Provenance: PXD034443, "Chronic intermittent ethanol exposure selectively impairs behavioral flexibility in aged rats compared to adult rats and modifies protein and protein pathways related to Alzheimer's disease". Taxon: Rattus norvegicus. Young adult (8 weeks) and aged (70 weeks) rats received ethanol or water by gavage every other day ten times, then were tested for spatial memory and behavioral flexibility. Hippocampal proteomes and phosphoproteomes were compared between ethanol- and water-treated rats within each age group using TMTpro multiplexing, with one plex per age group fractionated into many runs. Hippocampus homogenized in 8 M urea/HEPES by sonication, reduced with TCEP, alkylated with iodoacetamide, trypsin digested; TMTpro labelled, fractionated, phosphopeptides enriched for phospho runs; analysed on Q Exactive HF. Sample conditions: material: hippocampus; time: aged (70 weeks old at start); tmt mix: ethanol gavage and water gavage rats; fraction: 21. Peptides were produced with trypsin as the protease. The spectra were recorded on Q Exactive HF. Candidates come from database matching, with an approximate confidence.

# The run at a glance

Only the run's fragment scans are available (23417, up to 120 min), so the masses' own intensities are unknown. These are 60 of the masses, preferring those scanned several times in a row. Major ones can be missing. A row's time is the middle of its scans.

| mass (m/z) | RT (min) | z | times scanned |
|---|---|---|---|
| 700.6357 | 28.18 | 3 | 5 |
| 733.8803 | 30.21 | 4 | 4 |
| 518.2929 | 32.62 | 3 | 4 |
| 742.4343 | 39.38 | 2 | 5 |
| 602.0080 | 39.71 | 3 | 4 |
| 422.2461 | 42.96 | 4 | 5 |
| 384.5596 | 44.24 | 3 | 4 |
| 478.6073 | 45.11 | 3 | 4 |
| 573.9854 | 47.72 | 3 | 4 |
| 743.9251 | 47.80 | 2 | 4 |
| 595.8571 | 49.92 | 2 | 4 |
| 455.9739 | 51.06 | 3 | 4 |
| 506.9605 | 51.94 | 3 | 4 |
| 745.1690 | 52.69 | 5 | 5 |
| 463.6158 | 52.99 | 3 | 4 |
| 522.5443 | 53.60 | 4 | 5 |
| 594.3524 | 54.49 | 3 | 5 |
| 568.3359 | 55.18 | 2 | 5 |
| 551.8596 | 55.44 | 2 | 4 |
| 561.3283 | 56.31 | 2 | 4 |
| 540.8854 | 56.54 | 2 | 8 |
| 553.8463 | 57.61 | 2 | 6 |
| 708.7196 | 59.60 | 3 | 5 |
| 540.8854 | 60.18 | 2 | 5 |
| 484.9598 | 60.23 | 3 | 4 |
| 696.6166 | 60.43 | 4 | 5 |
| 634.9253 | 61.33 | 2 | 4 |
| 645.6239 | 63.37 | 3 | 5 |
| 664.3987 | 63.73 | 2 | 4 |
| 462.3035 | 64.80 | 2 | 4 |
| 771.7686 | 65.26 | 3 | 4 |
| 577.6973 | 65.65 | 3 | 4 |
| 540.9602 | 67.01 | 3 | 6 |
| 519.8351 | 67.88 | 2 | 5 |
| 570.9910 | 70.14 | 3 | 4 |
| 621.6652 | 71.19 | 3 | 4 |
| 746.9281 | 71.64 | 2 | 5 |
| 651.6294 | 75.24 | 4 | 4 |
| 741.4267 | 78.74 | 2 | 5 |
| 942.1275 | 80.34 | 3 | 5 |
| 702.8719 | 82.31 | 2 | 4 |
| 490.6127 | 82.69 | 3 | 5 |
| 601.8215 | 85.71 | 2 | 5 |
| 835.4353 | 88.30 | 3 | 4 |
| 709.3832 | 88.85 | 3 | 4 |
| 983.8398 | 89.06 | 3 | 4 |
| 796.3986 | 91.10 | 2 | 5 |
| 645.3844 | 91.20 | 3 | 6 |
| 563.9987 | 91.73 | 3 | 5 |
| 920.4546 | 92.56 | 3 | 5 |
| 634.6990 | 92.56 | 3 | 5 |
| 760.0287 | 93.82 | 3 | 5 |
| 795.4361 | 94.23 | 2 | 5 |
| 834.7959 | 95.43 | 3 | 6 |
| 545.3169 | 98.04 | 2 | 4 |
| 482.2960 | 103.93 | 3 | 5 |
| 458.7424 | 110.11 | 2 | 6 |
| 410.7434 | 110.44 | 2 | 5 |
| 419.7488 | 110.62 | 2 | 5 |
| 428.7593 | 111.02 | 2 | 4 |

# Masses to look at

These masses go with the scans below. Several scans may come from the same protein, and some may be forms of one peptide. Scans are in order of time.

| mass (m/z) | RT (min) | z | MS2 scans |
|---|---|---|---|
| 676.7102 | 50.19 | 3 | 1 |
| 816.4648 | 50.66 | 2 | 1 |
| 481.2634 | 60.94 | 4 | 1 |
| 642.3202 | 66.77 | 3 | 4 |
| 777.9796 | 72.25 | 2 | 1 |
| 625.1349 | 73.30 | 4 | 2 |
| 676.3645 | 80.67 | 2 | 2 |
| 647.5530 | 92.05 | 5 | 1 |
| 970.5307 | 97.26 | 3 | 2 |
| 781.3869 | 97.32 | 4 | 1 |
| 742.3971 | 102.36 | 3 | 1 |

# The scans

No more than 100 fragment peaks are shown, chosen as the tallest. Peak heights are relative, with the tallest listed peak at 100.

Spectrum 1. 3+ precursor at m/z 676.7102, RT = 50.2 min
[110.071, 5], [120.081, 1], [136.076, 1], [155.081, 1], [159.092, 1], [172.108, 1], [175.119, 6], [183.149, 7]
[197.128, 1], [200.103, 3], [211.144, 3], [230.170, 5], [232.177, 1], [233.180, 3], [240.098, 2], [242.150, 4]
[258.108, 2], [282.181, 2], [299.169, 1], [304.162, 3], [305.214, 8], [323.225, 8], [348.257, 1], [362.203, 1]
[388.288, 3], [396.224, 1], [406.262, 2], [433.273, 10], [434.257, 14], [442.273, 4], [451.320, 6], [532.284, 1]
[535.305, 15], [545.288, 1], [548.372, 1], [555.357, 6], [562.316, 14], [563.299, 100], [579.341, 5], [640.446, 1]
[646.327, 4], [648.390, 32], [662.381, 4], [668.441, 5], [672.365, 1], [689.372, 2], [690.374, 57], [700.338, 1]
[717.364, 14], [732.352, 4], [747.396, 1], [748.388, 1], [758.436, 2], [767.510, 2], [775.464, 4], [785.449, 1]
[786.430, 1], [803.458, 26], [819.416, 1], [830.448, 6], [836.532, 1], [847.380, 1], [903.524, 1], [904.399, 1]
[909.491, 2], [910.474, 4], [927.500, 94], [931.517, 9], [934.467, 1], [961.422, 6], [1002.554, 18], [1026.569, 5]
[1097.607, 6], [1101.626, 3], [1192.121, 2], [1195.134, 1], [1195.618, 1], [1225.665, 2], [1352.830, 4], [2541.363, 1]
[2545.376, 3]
Candidate sequences:
1. [+304.2071]-QEQIQAVPIANSQAAR (99%)
From: Plectin (Plec, P30427)
Peak labels: 172.108 -> internal-QA-CO, 175.119 -> y1+, 183.149 -> internal-PI-CO, 197.128 -> internal-VP, 200.103 -> internal-QA, 211.144 -> internal-PI, 240.098 -> internal-EQ-H2O, 242.150 -> internal-QI, 258.108 -> internal-EQ, 282.181 -> internal-PIA, 299.169 -> internal-QAV, 305.214 -> intact tag, 396.224 -> internal-QAVP, 433.273 -> b1+, 532.284 -> y5+, 545.288 -> b2-NH3+, 562.316 -> b2+, 646.327 -> y6+, 662.381 -> a3+, 672.365 -> b3-H2O+, 690.374 -> b3+, 700.338 -> y7-NH3+, 717.364 -> y7+, 775.464 -> a4+, 785.449 -> b4-H2O+, 786.430 -> b4-NH3+, 803.458 -> b4+, 830.448 -> y8+, 903.524 -> a5+, 909.491 -> y9-H2O+, 910.474 -> y9-NH3+, 927.500 -> y9+, 931.517 -> b5+, 1002.554 -> b6+, 1026.569 -> y10+, 1097.607 -> y11+, 1101.626 -> b7+, 1225.665 -> y12+

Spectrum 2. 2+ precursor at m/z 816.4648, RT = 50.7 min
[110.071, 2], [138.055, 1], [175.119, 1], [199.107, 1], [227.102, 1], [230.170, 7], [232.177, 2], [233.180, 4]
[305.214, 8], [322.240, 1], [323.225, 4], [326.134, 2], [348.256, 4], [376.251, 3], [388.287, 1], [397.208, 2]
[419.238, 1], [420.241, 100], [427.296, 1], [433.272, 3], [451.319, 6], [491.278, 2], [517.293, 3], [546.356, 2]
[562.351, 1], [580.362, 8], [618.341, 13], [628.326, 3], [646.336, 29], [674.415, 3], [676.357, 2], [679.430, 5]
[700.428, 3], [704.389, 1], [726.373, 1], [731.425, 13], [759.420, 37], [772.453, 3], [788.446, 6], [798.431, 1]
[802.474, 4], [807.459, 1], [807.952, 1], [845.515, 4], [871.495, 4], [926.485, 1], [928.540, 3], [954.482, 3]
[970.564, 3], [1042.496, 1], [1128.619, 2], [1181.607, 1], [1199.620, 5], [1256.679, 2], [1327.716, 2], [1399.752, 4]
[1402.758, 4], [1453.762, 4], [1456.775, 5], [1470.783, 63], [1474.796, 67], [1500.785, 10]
Candidate sequences:
1. [+304.2071]-AQAEVEGLGK[+304.2071] + a sodium ion in place of a proton (+21.982 Da) (site open) (40%)
2. another sequence or form (60%)
From: Plectin (Plec, P30427), if the peptide is right
Peak labels: 305.214 -> intact tag, 348.256 -> a1+, 376.251 -> b1+, 451.319 -> y1+, 704.389 -> b4+, 807.459 -> prec-H2O++, 807.952 -> prec-NH3++, 926.485 -> a6+, 928.540 -> y6+, 954.482 -> b6+, 1128.619 -> y8+, 1181.607 -> b9+, 1256.679 -> y9+

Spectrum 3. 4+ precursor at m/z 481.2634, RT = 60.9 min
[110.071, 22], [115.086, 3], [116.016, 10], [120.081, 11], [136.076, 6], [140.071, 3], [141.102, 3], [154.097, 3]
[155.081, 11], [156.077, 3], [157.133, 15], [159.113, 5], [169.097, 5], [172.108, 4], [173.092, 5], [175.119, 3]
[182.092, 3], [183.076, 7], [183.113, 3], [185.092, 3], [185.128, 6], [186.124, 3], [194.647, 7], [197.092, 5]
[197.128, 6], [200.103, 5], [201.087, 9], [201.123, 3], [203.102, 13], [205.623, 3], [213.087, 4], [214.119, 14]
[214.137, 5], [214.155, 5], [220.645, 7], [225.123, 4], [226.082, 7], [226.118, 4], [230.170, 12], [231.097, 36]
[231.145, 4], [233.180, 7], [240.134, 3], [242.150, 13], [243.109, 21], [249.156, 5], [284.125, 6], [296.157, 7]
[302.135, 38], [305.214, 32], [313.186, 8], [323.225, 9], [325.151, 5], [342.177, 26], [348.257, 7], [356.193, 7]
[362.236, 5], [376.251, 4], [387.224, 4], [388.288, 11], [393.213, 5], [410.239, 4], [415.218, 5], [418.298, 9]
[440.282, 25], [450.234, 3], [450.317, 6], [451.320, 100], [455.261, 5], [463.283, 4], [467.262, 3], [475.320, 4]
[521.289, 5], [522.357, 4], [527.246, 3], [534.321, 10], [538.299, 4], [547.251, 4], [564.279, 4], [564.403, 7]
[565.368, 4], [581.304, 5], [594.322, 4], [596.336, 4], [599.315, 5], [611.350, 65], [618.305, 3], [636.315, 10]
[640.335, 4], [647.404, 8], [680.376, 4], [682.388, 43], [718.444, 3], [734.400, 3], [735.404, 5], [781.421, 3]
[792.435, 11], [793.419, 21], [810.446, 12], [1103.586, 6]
Candidate sequences:
1. VNQIGSVTEAIQAC[+57.0215]K[+304.2071] (99%)
From: Gamma-enolase (Eno2, P07323)
Peak labels: 186.124 -> a2+, 197.092 -> b2-NH3+, 214.119 -> b2+, 284.125 -> internal-TEA-H2O, 302.135 -> internal-TEA, 305.214 -> intact tag, 313.186 -> internal-AIQ, 325.151 -> b3-NH3+, 342.177 -> b3+, 356.193 -> internal-NQI, 415.218 -> internal-TEAI, 451.320 -> y1+, 455.261 -> b4+, 581.304 -> b6-H2O+, 594.322 -> y2-NH3+, 599.315 -> b6+, 611.350 -> y2+, 680.376 -> b7-H2O+, 682.388 -> y3+, 734.400 -> y11++, 781.421 -> b8-H2O+, 792.435 -> y4-H2O+, 793.419 -> y4-NH3+, 810.446 -> y4+

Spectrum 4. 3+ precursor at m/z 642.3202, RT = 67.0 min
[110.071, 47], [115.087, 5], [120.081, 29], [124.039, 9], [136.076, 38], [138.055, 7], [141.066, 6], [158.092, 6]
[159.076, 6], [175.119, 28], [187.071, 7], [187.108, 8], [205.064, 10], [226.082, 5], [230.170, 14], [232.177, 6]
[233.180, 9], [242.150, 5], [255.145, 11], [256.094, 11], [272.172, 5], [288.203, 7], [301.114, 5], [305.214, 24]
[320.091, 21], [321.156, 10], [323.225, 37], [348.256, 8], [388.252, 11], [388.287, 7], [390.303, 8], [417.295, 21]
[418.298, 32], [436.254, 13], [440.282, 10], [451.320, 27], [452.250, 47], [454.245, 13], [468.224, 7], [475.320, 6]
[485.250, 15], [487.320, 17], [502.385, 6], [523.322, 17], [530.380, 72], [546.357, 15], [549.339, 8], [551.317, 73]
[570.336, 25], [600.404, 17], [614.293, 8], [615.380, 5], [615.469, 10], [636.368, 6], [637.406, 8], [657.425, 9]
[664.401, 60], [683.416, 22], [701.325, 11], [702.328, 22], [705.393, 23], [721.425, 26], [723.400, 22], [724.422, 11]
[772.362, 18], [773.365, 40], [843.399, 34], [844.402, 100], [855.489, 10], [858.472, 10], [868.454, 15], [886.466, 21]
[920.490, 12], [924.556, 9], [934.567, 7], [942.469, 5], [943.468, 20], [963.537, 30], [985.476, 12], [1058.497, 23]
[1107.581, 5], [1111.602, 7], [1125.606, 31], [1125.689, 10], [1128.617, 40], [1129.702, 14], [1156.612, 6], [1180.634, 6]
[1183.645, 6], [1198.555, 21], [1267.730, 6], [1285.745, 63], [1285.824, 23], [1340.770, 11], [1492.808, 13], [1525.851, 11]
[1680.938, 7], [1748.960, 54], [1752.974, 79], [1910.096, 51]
Candidate sequences:
1. [+304.2071]-M[+15.9949]VIGM[+15.9949]DVAASEFYR (99%)
From: Gamma-enolase (Eno2, P07323)
Peak labels: 120.081 -> Imm-F, 136.076 -> Imm-Y, 158.092 -> y1-NH3+, 175.119 -> y1+, 242.150 -> internal-VAA, 305.214 -> intact tag, 320.091 -> internal-GM[+15.9949]D, 321.156 -> y2-NH3+, 452.250 -> b1+, 468.224 -> y3-NH3+, 485.250 -> y3+, 487.320 -> b2-CH4SO+, 523.322 -> a2+, 551.317 -> b2+, 600.404 -> b3-CH4SO+, 614.293 -> y4+, 657.425 -> b4-CH4SO+, 664.401 -> b3+, 701.325 -> y5+, 721.425 -> b4+, 772.362 -> y6+, 843.399 -> y7+, 868.454 -> b5+, 942.469 -> y8+

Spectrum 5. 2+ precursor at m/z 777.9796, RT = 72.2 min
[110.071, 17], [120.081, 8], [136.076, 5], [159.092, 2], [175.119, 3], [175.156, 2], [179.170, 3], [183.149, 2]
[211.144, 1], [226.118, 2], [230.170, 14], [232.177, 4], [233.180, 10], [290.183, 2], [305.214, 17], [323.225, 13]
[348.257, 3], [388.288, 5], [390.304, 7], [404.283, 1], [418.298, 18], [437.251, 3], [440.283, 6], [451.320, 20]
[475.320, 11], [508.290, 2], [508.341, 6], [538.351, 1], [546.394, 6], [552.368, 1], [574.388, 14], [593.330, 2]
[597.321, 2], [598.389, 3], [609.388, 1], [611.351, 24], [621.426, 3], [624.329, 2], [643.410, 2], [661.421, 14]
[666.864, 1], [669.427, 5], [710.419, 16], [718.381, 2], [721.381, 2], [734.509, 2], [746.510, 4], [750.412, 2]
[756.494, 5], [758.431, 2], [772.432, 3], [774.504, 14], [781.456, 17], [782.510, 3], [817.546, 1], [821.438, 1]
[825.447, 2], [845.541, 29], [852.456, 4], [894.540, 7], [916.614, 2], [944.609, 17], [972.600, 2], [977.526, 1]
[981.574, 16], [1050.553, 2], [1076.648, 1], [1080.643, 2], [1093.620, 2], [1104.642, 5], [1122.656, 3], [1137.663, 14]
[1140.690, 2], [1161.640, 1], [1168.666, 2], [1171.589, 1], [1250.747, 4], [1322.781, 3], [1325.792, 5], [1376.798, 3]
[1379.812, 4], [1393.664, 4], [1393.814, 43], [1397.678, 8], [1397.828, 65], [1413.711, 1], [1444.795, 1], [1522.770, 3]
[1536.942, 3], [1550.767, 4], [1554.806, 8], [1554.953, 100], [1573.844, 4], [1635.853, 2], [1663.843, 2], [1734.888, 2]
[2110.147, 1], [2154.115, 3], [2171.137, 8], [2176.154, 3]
Candidate sequences:
1. [+304.2071]-LGVSLAVC[+57.0215]K[+304.2071] (99%)
From: Gamma-enolase (Eno2, P07323) (or a close relative)
Peak labels: 305.214 -> intact tag, 390.304 -> a1+, 418.298 -> b1+, 451.320 -> y1+, 475.320 -> b2+, 546.394 -> a3+, 574.388 -> b3+, 611.351 -> y2+, 643.410 -> b4-H2O+, 661.421 -> b4+, 710.419 -> y3+, 746.510 -> a5+, 756.494 -> b5-H2O+, 774.504 -> b5+, 781.456 -> y4+, 817.546 -> a6+, 845.541 -> b6+, 894.540 -> y5+, 916.614 -> a7+, 944.609 -> b7+, 981.574 -> y6+, 1076.648 -> a8+, 1080.643 -> y7+, 1104.642 -> b8+, 1137.663 -> y8+, 1554.953 -> prec+

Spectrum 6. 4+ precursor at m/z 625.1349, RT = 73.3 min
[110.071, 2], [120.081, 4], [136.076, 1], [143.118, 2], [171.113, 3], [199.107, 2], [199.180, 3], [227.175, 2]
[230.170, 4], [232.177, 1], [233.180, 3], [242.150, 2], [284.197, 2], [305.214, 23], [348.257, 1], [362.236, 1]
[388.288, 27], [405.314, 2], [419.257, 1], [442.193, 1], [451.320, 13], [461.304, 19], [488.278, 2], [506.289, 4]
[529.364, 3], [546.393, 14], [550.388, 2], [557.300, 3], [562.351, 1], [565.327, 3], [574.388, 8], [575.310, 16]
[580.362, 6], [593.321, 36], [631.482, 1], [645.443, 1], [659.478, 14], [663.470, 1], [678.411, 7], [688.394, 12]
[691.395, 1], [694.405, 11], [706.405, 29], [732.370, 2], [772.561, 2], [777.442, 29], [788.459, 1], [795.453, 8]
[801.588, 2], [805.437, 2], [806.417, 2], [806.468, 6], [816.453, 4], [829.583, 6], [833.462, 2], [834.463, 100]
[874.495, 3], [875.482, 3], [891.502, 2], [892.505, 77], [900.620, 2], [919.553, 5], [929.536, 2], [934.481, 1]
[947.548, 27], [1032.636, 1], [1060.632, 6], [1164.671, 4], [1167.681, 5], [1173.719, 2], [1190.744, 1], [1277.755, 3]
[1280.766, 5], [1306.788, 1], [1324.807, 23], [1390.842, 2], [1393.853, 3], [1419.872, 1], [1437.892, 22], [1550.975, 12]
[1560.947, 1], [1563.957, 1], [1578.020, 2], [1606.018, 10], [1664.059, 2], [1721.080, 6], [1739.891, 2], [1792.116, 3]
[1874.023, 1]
Candidate sequences:
1. [+304.2071]-GGSSIAGLLLK[+304.2071]PTNEK[+304.2071] (99%)
From: Plectin (Plec, P30427)
Peak labels: 143.118 -> internal-GL-CO, 171.113 -> internal-GL, 199.107 -> internal-PT, 199.180 -> internal-LL-CO, 227.175 -> internal-LL, 242.150 -> internal-IAG, 284.197 -> internal-GLL, 305.214 -> intact tag, 362.236 -> b1+, 419.257 -> b2+, 442.193 -> internal-PTNE, 451.320 -> y1+, 488.278 -> b3-H2O+, 506.289 -> b3+, 546.393 -> internal-LK[+304.2071], 562.351 -> y2-H2O+, 565.327 -> a4+, 575.310 -> b4-H2O+, 580.362 -> y2+, 593.321 -> b4+, 659.478 -> internal-LLK[+304.2071], 678.411 -> a5+, 688.394 -> b5-H2O+, 694.405 -> y3+, 706.405 -> b5+, 772.561 -> internal-LLLK[+304.2071], 777.442 -> b6+, 795.453 -> y4+, 806.468 -> a7+, 816.453 -> b7-H2O+, 834.463 -> b7+, 874.495 -> y5-H2O+, 875.482 -> y5-NH3+, 892.505 -> y5+, 919.553 -> a8+, 929.536 -> b8-H2O+, 947.548 -> b8+, 1032.636 -> a9+, 1060.632 -> b9+, 1173.719 -> b10+, 1306.788 -> y6-H2O+, 1324.807 -> y6+, 1419.872 -> y7-H2O+, 1437.892 -> y7+, 1550.975 -> y8+, 1578.020 -> a11+, 1606.018 -> b11+, 1664.059 -> y9+, 1721.080 -> y10+, 1792.116 -> y11+

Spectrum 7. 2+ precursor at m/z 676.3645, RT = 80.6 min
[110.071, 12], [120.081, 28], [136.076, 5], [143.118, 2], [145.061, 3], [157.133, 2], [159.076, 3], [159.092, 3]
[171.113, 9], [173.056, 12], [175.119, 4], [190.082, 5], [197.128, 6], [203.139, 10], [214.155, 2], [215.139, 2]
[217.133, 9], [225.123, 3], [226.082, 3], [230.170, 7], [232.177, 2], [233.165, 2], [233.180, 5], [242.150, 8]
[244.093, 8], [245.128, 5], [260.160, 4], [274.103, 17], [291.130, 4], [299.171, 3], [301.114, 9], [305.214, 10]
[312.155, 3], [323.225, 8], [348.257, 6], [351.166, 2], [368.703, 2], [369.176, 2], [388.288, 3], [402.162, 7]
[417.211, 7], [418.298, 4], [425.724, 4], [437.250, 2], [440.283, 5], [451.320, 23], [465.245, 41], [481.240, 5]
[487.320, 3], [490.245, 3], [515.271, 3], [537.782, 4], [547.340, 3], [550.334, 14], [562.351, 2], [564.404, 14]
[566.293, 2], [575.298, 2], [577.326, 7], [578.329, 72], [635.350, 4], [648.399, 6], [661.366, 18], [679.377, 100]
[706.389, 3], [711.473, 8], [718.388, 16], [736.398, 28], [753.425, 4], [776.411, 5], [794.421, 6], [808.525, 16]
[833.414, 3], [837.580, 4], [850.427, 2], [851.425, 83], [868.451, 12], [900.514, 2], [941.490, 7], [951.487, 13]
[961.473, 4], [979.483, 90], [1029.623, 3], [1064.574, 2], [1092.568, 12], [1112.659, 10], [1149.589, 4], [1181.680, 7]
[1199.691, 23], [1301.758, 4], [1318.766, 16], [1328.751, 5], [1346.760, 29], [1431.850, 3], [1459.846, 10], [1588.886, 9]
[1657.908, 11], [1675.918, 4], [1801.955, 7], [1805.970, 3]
Candidate sequences:
1. [+304.2071]-C[+57.0215]ITGDQLGAL (99%)
From: Gamma-enolase (Eno2, P07323)
Peak labels: 143.118 -> internal-LG-CO, 145.061 -> internal-GD-CO, 159.076 -> internal-TG, 171.113 -> internal-LG, 173.056 -> internal-GD, 197.128 -> internal-IT-H2O, 203.139 -> y2+, 215.139 -> internal-IT, 242.150 -> y3-H2O+, 244.093 -> internal-DQ, 260.160 -> y3+, 274.103 -> internal-TGD, 299.171 -> internal-QLG, 301.114 -> internal-GDQ, 305.214 -> intact tag, 402.162 -> internal-TGDQ, 437.250 -> a1+, 465.245 -> b1+, 550.334 -> a2+, 578.329 -> b2+, 661.366 -> b3-H2O+, 679.377 -> b3+, 718.388 -> b4-H2O+, 736.398 -> b4+, 833.414 -> b5-H2O+, 851.425 -> b5+, 951.487 -> a6+, 961.473 -> b6-H2O+, 979.483 -> b6+, 1064.574 -> a7+, 1092.568 -> b7+, 1149.589 -> b8+

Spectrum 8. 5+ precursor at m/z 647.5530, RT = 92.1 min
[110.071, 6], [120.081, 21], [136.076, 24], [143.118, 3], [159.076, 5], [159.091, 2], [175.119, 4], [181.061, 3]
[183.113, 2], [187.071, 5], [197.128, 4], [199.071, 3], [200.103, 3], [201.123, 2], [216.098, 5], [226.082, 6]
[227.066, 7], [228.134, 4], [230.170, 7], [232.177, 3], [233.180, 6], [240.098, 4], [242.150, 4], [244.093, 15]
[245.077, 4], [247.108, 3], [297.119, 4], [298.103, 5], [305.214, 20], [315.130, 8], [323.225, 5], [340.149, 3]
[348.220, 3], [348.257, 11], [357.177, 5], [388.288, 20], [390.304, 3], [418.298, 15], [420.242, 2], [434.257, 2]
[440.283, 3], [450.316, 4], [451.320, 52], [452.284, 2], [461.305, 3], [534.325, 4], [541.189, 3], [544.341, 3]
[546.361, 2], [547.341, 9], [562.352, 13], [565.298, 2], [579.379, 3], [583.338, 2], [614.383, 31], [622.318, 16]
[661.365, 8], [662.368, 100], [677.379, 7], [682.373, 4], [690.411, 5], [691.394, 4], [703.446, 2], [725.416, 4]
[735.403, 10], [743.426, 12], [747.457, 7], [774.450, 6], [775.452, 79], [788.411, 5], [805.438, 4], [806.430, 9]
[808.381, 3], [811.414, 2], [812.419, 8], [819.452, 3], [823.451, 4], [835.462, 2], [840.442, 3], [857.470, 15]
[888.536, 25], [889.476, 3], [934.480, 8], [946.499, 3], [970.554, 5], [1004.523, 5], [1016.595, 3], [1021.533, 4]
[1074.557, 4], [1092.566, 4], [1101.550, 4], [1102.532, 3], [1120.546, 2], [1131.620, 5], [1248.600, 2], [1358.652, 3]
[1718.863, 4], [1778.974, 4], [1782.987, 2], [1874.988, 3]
Candidate sequences:
1. [+304.2071]-LEDLLQDAQDEK[+304.2071]EQLNEYK[+304.2071] (99%)
From: Plectin (Plec, P30427)
Peak labels: 136.076 -> Imm-Y, 159.076 -> internal-DA-CO, 187.071 -> internal-DA, 200.103 -> internal-AQ, 216.098 -> internal-QD-CO, 227.066 -> internal-ED-H2O, 228.134 -> internal-LN, 242.150 -> internal-LQ, 244.093 -> internal-QD, 245.077 -> internal-ED, 305.214 -> intact tag, 315.130 -> internal-QDA, 357.177 -> internal-LQD, 390.304 -> a1+, 418.298 -> b1+, 451.320 -> y1+, 544.341 -> internal-EK[+304.2071]-H2O, 547.341 -> b2+, 562.352 -> internal-EK[+304.2071], 614.383 -> y2+, 662.368 -> b3+, 677.379 -> internal-DEK[+304.2071], 690.411 -> internal-K[+304.2071]EQ, 691.394 -> internal-EK[+304.2071]E, 725.416 -> y3-H2O+, 743.426 -> y3+, 747.457 -> a4+, 775.452 -> b4+, 805.438 -> internal-QDEK[+304.2071], 819.452 -> internal-EK[+304.2071]EQ, 840.442 -> y4-NH3+, 857.470 -> y4+, 888.536 -> b5+, 970.554 -> y5+, 1016.595 -> b6+, 1131.620 -> b7+

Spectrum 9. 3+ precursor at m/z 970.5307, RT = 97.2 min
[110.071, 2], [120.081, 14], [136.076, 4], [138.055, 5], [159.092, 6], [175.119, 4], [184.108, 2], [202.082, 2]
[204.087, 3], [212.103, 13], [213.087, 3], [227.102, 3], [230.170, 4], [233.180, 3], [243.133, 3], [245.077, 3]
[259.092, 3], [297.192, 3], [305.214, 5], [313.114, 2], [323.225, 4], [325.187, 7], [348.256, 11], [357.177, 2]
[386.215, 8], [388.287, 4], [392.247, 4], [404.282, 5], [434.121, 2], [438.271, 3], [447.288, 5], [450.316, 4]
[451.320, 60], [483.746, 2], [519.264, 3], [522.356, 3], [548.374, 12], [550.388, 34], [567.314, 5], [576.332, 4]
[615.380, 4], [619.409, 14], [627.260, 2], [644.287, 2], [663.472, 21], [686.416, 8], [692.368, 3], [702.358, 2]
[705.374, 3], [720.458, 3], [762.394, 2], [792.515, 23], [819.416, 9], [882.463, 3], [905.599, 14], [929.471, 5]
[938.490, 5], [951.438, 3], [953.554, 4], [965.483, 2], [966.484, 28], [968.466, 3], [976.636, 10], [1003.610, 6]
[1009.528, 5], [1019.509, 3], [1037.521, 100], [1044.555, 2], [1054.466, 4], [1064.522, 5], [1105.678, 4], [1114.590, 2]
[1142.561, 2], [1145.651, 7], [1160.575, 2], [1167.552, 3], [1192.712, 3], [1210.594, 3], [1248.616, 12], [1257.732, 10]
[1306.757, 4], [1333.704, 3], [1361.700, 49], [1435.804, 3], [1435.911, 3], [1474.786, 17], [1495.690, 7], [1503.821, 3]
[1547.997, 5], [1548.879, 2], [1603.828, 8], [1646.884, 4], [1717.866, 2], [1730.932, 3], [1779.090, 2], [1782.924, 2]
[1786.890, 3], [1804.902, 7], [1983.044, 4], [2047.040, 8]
Candidate sequences:
1. [+304.2071]-VGDEGGFAPNILENSEALELVK[+304.2071] (99%)
From: Gamma-enolase (Eno2, P07323)
Peak labels: 120.081 -> Imm-F, 184.108 -> internal-PN-CO, 202.082 -> internal-NS, 212.103 -> internal-PN, 243.133 -> internal-LE, 245.077 -> internal-DE, 305.214 -> intact tag, 325.187 -> internal-PNI, 357.177 -> internal-LEN, 404.282 -> b1+, 438.271 -> internal-PNIL, 451.320 -> y1+, 550.388 -> y2+, 567.314 -> internal-PNILE, 576.332 -> b3+, 663.472 -> y3+, 705.374 -> b4+, 762.394 -> b5+, 792.515 -> y4+, 819.416 -> b6+, 905.599 -> y5+, 938.490 -> a7+, 966.484 -> b7+, 976.636 -> y6+, 1009.528 -> a8+, 1019.509 -> b8-H2O+, 1037.521 -> b8+, 1105.678 -> y7+, 1192.712 -> y8+, 1248.616 -> b10+, 1306.757 -> y9+, 1333.704 -> a11+, 1361.700 -> b11+, 1435.804 -> y10+, 1474.786 -> b12+, 1548.879 -> y11+, 1603.828 -> b13+, 1717.866 -> b14+, 1786.890 -> b15-H2O+, 1804.902 -> b15+

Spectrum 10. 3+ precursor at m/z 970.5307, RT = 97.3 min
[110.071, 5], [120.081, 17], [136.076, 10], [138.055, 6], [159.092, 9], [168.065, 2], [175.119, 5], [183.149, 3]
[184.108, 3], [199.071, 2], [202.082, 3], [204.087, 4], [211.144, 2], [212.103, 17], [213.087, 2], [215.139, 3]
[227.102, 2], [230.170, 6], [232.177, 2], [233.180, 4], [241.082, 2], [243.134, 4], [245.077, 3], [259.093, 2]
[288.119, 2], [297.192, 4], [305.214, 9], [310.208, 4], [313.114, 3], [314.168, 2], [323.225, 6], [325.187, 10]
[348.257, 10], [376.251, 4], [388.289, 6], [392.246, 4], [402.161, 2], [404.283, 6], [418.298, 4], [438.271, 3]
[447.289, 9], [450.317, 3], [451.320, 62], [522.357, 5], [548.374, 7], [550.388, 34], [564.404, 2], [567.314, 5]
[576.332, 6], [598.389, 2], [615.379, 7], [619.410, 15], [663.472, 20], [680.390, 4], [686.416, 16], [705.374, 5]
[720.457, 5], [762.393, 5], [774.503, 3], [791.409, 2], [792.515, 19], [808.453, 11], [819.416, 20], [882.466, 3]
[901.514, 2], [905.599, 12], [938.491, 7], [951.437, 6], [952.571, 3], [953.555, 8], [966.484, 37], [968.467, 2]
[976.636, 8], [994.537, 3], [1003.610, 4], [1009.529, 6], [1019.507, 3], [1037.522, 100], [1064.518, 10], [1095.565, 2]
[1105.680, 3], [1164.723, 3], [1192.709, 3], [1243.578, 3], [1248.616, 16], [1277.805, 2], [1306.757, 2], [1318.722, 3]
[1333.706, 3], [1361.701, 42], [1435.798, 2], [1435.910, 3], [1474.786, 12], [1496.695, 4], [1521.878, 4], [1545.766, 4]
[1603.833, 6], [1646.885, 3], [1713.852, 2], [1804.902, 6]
Same precursor as scan 9 and at about the same time. The peaks in common include that scan's y3+, y4+, y5+, y6+, y7+, y8+, y9+ and y10+.
Candidate sequences:
1. [+304.2071]-VGDEGGFAPNILENSEALELVK[+304.2071] (99%)
From: Gamma-enolase (Eno2, P07323)
Peak labels: 120.081 -> Imm-F, 184.108 -> internal-PN-CO, 202.082 -> internal-NS, 212.103 -> internal-PN, 215.139 -> internal-LE-CO, 243.134 -> internal-LE, 245.077 -> internal-DE, 288.119 -> internal-SEA, 305.214 -> intact tag, 314.168 -> internal-EAL, 325.187 -> internal-PNI, 402.161 -> internal-NSEA, 404.283 -> b1+, 438.271 -> internal-PNIL, 451.320 -> y1+, 550.388 -> y2+, 567.314 -> internal-PNILE, 576.332 -> b3+, 663.472 -> y3+, 705.374 -> b4+, 762.393 -> b5+, 774.503 -> y4-H2O+, 792.515 -> y4+, 819.416 -> b6+, 905.599 -> y5+, 938.491 -> a7+, 966.484 -> b7+, 976.636 -> y6+, 1009.529 -> a8+, 1019.507 -> b8-H2O+, 1037.522 -> b8+, 1105.680 -> y7+, 1192.709 -> y8+, 1248.616 -> b10+, 1306.757 -> y9+, 1333.706 -> a11+, 1361.701 -> b11+, 1435.798 -> y10+, 1474.786 -> b12+, 1603.833 -> b13+, 1804.902 -> b15+

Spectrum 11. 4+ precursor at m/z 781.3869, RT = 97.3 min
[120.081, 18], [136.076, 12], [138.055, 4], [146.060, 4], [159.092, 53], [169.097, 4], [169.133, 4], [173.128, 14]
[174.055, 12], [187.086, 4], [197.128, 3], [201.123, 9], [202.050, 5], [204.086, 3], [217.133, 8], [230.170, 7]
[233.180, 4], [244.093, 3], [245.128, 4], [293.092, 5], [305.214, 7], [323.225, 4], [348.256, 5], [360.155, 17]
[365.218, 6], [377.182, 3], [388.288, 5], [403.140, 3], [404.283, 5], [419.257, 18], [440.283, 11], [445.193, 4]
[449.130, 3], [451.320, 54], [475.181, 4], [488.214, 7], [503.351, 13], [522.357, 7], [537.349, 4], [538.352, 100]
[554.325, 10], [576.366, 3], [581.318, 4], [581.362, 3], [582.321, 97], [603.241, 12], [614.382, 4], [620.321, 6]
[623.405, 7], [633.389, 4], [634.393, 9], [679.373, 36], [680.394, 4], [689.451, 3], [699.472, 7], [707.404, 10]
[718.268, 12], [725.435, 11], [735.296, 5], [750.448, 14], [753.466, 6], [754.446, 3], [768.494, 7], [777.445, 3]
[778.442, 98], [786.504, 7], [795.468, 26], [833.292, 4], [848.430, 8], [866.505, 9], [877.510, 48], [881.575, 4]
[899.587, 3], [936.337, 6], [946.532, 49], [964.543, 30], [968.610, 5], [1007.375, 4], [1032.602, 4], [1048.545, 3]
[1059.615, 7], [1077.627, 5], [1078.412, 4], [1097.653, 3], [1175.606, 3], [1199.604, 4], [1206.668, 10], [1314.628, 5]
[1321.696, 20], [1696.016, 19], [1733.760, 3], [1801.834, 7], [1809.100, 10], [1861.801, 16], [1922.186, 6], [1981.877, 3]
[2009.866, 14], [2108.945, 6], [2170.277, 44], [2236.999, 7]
Candidate sequences:
1. [+304.2071]-NYPVVSIEDPFDQDDW[+31.9898]AAWSK[+304.2071] (90%)
From: Gamma-enolase (Eno2, P07323)
Peak labels: 120.081 -> Imm-F, 136.076 -> Imm-Y, 159.092 -> Imm-W, 169.133 -> internal-PV-CO, 173.128 -> internal-SI-CO, 197.128 -> internal-PV, 201.123 -> internal-SI, 217.133 -> internal-PF-CO, 244.093 -> internal-DQ, 245.128 -> internal-PF, 305.214 -> intact tag, 360.155 -> internal-DPF, 419.257 -> b1+, 445.193 -> internal-SIED, 449.130 -> internal-DDW[+31.9898], 451.320 -> y1+, 475.181 -> internal-DPFD, 488.214 -> internal-PFDQ, 538.352 -> y2+, 554.325 -> a2+, 582.321 -> b2+, 603.241 -> internal-PFDQD, 679.373 -> b3+, 707.404 -> y3-NH3+, 718.268 -> internal-PFDQDD, 750.448 -> a4+, 778.442 -> b4+, 795.468 -> y4+, 866.505 -> y5+, 877.510 -> b5+, 946.532 -> b6-H2O+, 964.543 -> b6+, 1059.615 -> b7-H2O+, 1077.627 -> b7+, 1199.604 -> y7+, 1206.668 -> b8+, 1314.628 -> y8+, 1321.696 -> b9+, 1801.834 -> y12+

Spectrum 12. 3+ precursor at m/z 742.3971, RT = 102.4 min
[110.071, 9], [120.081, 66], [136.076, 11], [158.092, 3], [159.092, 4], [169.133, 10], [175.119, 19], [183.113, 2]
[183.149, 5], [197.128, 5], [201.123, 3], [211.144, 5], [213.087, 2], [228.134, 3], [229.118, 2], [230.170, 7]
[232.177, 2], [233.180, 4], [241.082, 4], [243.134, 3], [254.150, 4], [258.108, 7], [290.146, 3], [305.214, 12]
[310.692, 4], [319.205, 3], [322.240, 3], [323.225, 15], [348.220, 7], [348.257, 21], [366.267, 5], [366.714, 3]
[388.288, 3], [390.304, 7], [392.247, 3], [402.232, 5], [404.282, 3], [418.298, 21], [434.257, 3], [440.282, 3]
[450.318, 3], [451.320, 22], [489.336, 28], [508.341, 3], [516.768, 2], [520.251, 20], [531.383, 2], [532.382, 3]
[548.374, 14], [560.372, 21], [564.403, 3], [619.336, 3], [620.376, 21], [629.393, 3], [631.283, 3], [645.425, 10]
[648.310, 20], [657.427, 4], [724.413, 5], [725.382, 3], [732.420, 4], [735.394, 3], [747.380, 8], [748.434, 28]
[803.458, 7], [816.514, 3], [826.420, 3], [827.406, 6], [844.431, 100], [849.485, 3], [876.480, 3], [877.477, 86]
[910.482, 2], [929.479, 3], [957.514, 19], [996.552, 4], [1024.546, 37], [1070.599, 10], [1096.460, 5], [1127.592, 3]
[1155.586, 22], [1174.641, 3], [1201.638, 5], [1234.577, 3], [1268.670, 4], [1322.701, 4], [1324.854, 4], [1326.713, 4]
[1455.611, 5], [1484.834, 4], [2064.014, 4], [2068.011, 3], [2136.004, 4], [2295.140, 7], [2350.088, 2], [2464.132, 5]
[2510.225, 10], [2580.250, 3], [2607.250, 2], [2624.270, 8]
Candidate sequences:
1. [+304.2071]-LAMQEFMILPVGAES[-18.0106]FR (50%)
2. [+304.2071]-LAMQEFMILPVGAE[-18.0106]SFR (35%)
From: Gamma-enolase (Eno2, P07323)
Peak labels under the best match: 120.081 -> Imm-F, 158.092 -> y1-NH3+, 169.133 -> internal-PV-CO, 175.119 -> y1+, 183.149 -> internal-LP-CO, 197.128 -> internal-PV, 211.144 -> internal-LP, 228.134 -> internal-VGA, 254.150 -> internal-PVG, 258.108 -> internal-QE, 305.214 -> intact tag, 390.304 -> a1+, 418.298 -> b1+, 489.336 -> b2+, 520.251 -> y4+, 620.376 -> b3+, 631.283 -> y6-NH3+, 648.310 -> y6+, 747.380 -> y7+, 748.434 -> b4+, 826.420 -> y8-H2O+, 827.406 -> y8-NH3+, 844.431 -> y8+, 849.485 -> a5+, 877.477 -> b5+, 957.514 -> y9+, 996.552 -> a6+, 1024.546 -> b6+, 1070.599 -> y10+, 1127.592 -> a7+, 1155.586 -> b7+, 1201.638 -> y11+, 1268.670 -> b8+

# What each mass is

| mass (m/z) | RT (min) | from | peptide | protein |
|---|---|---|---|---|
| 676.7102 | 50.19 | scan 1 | [+304.2071]-QEQIQAVPIANSQAAR | Plec |
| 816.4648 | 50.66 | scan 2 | [+304.2071]-AQAEVEGLGK[+304.2071] and a sodium ion in place of a proton (+21.982 Da), position not fixed by the fragments (only a guess) | Plec, if the peptide is right |
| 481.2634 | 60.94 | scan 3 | VNQIGSVTEAIQAC[+57.0215]K[+304.2071] | Eno2 |
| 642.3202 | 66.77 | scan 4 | [+304.2071]-M[+15.9949]VIGM[+15.9949]DVAASEFYR | Eno2 |
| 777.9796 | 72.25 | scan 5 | [+304.2071]-LGVSLAVC[+57.0215]K[+304.2071] | Eno2 (or a close relative) |
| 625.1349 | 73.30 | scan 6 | [+304.2071]-GGSSIAGLLLK[+304.2071]PTNEK[+304.2071] | Plec |
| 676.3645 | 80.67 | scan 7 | [+304.2071]-C[+57.0215]ITGDQLGAL | Eno2 |
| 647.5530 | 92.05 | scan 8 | [+304.2071]-LEDLLQDAQDEK[+304.2071]EQLNEYK[+304.2071] | Plec |
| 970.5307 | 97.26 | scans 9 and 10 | [+304.2071]-VGDEGGFAPNILENSEALELVK[+304.2071] | Eno2 |
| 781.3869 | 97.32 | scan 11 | [+304.2071]-NYPVVSIEDPFDQDDW[+31.9898]AAWSK[+304.2071] | Eno2 |
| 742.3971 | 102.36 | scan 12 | [+304.2071]-LAMQEFMILPVGAES[-18.0106]FR (site uncertain) | Eno2 |

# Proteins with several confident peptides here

- Scans 1, 6 and 8: 3 peptides of Plectin (Plec, P30427). These scans cover residues 900-918, 1370-1385 and 2834-2849 of its 4687 residues. Scan 2 may belong here too.
- Scans 3, 4, 5, 7, 9, 10, 11 and 12: 7 peptides of Gamma-enolase (Eno2, P07323). These scans cover residues 112-120, 163-179, 207-228, 240-253, 270-279, 286-306 and 344-358 of its 434 residues. 1 of the peptides could also come from a close relative.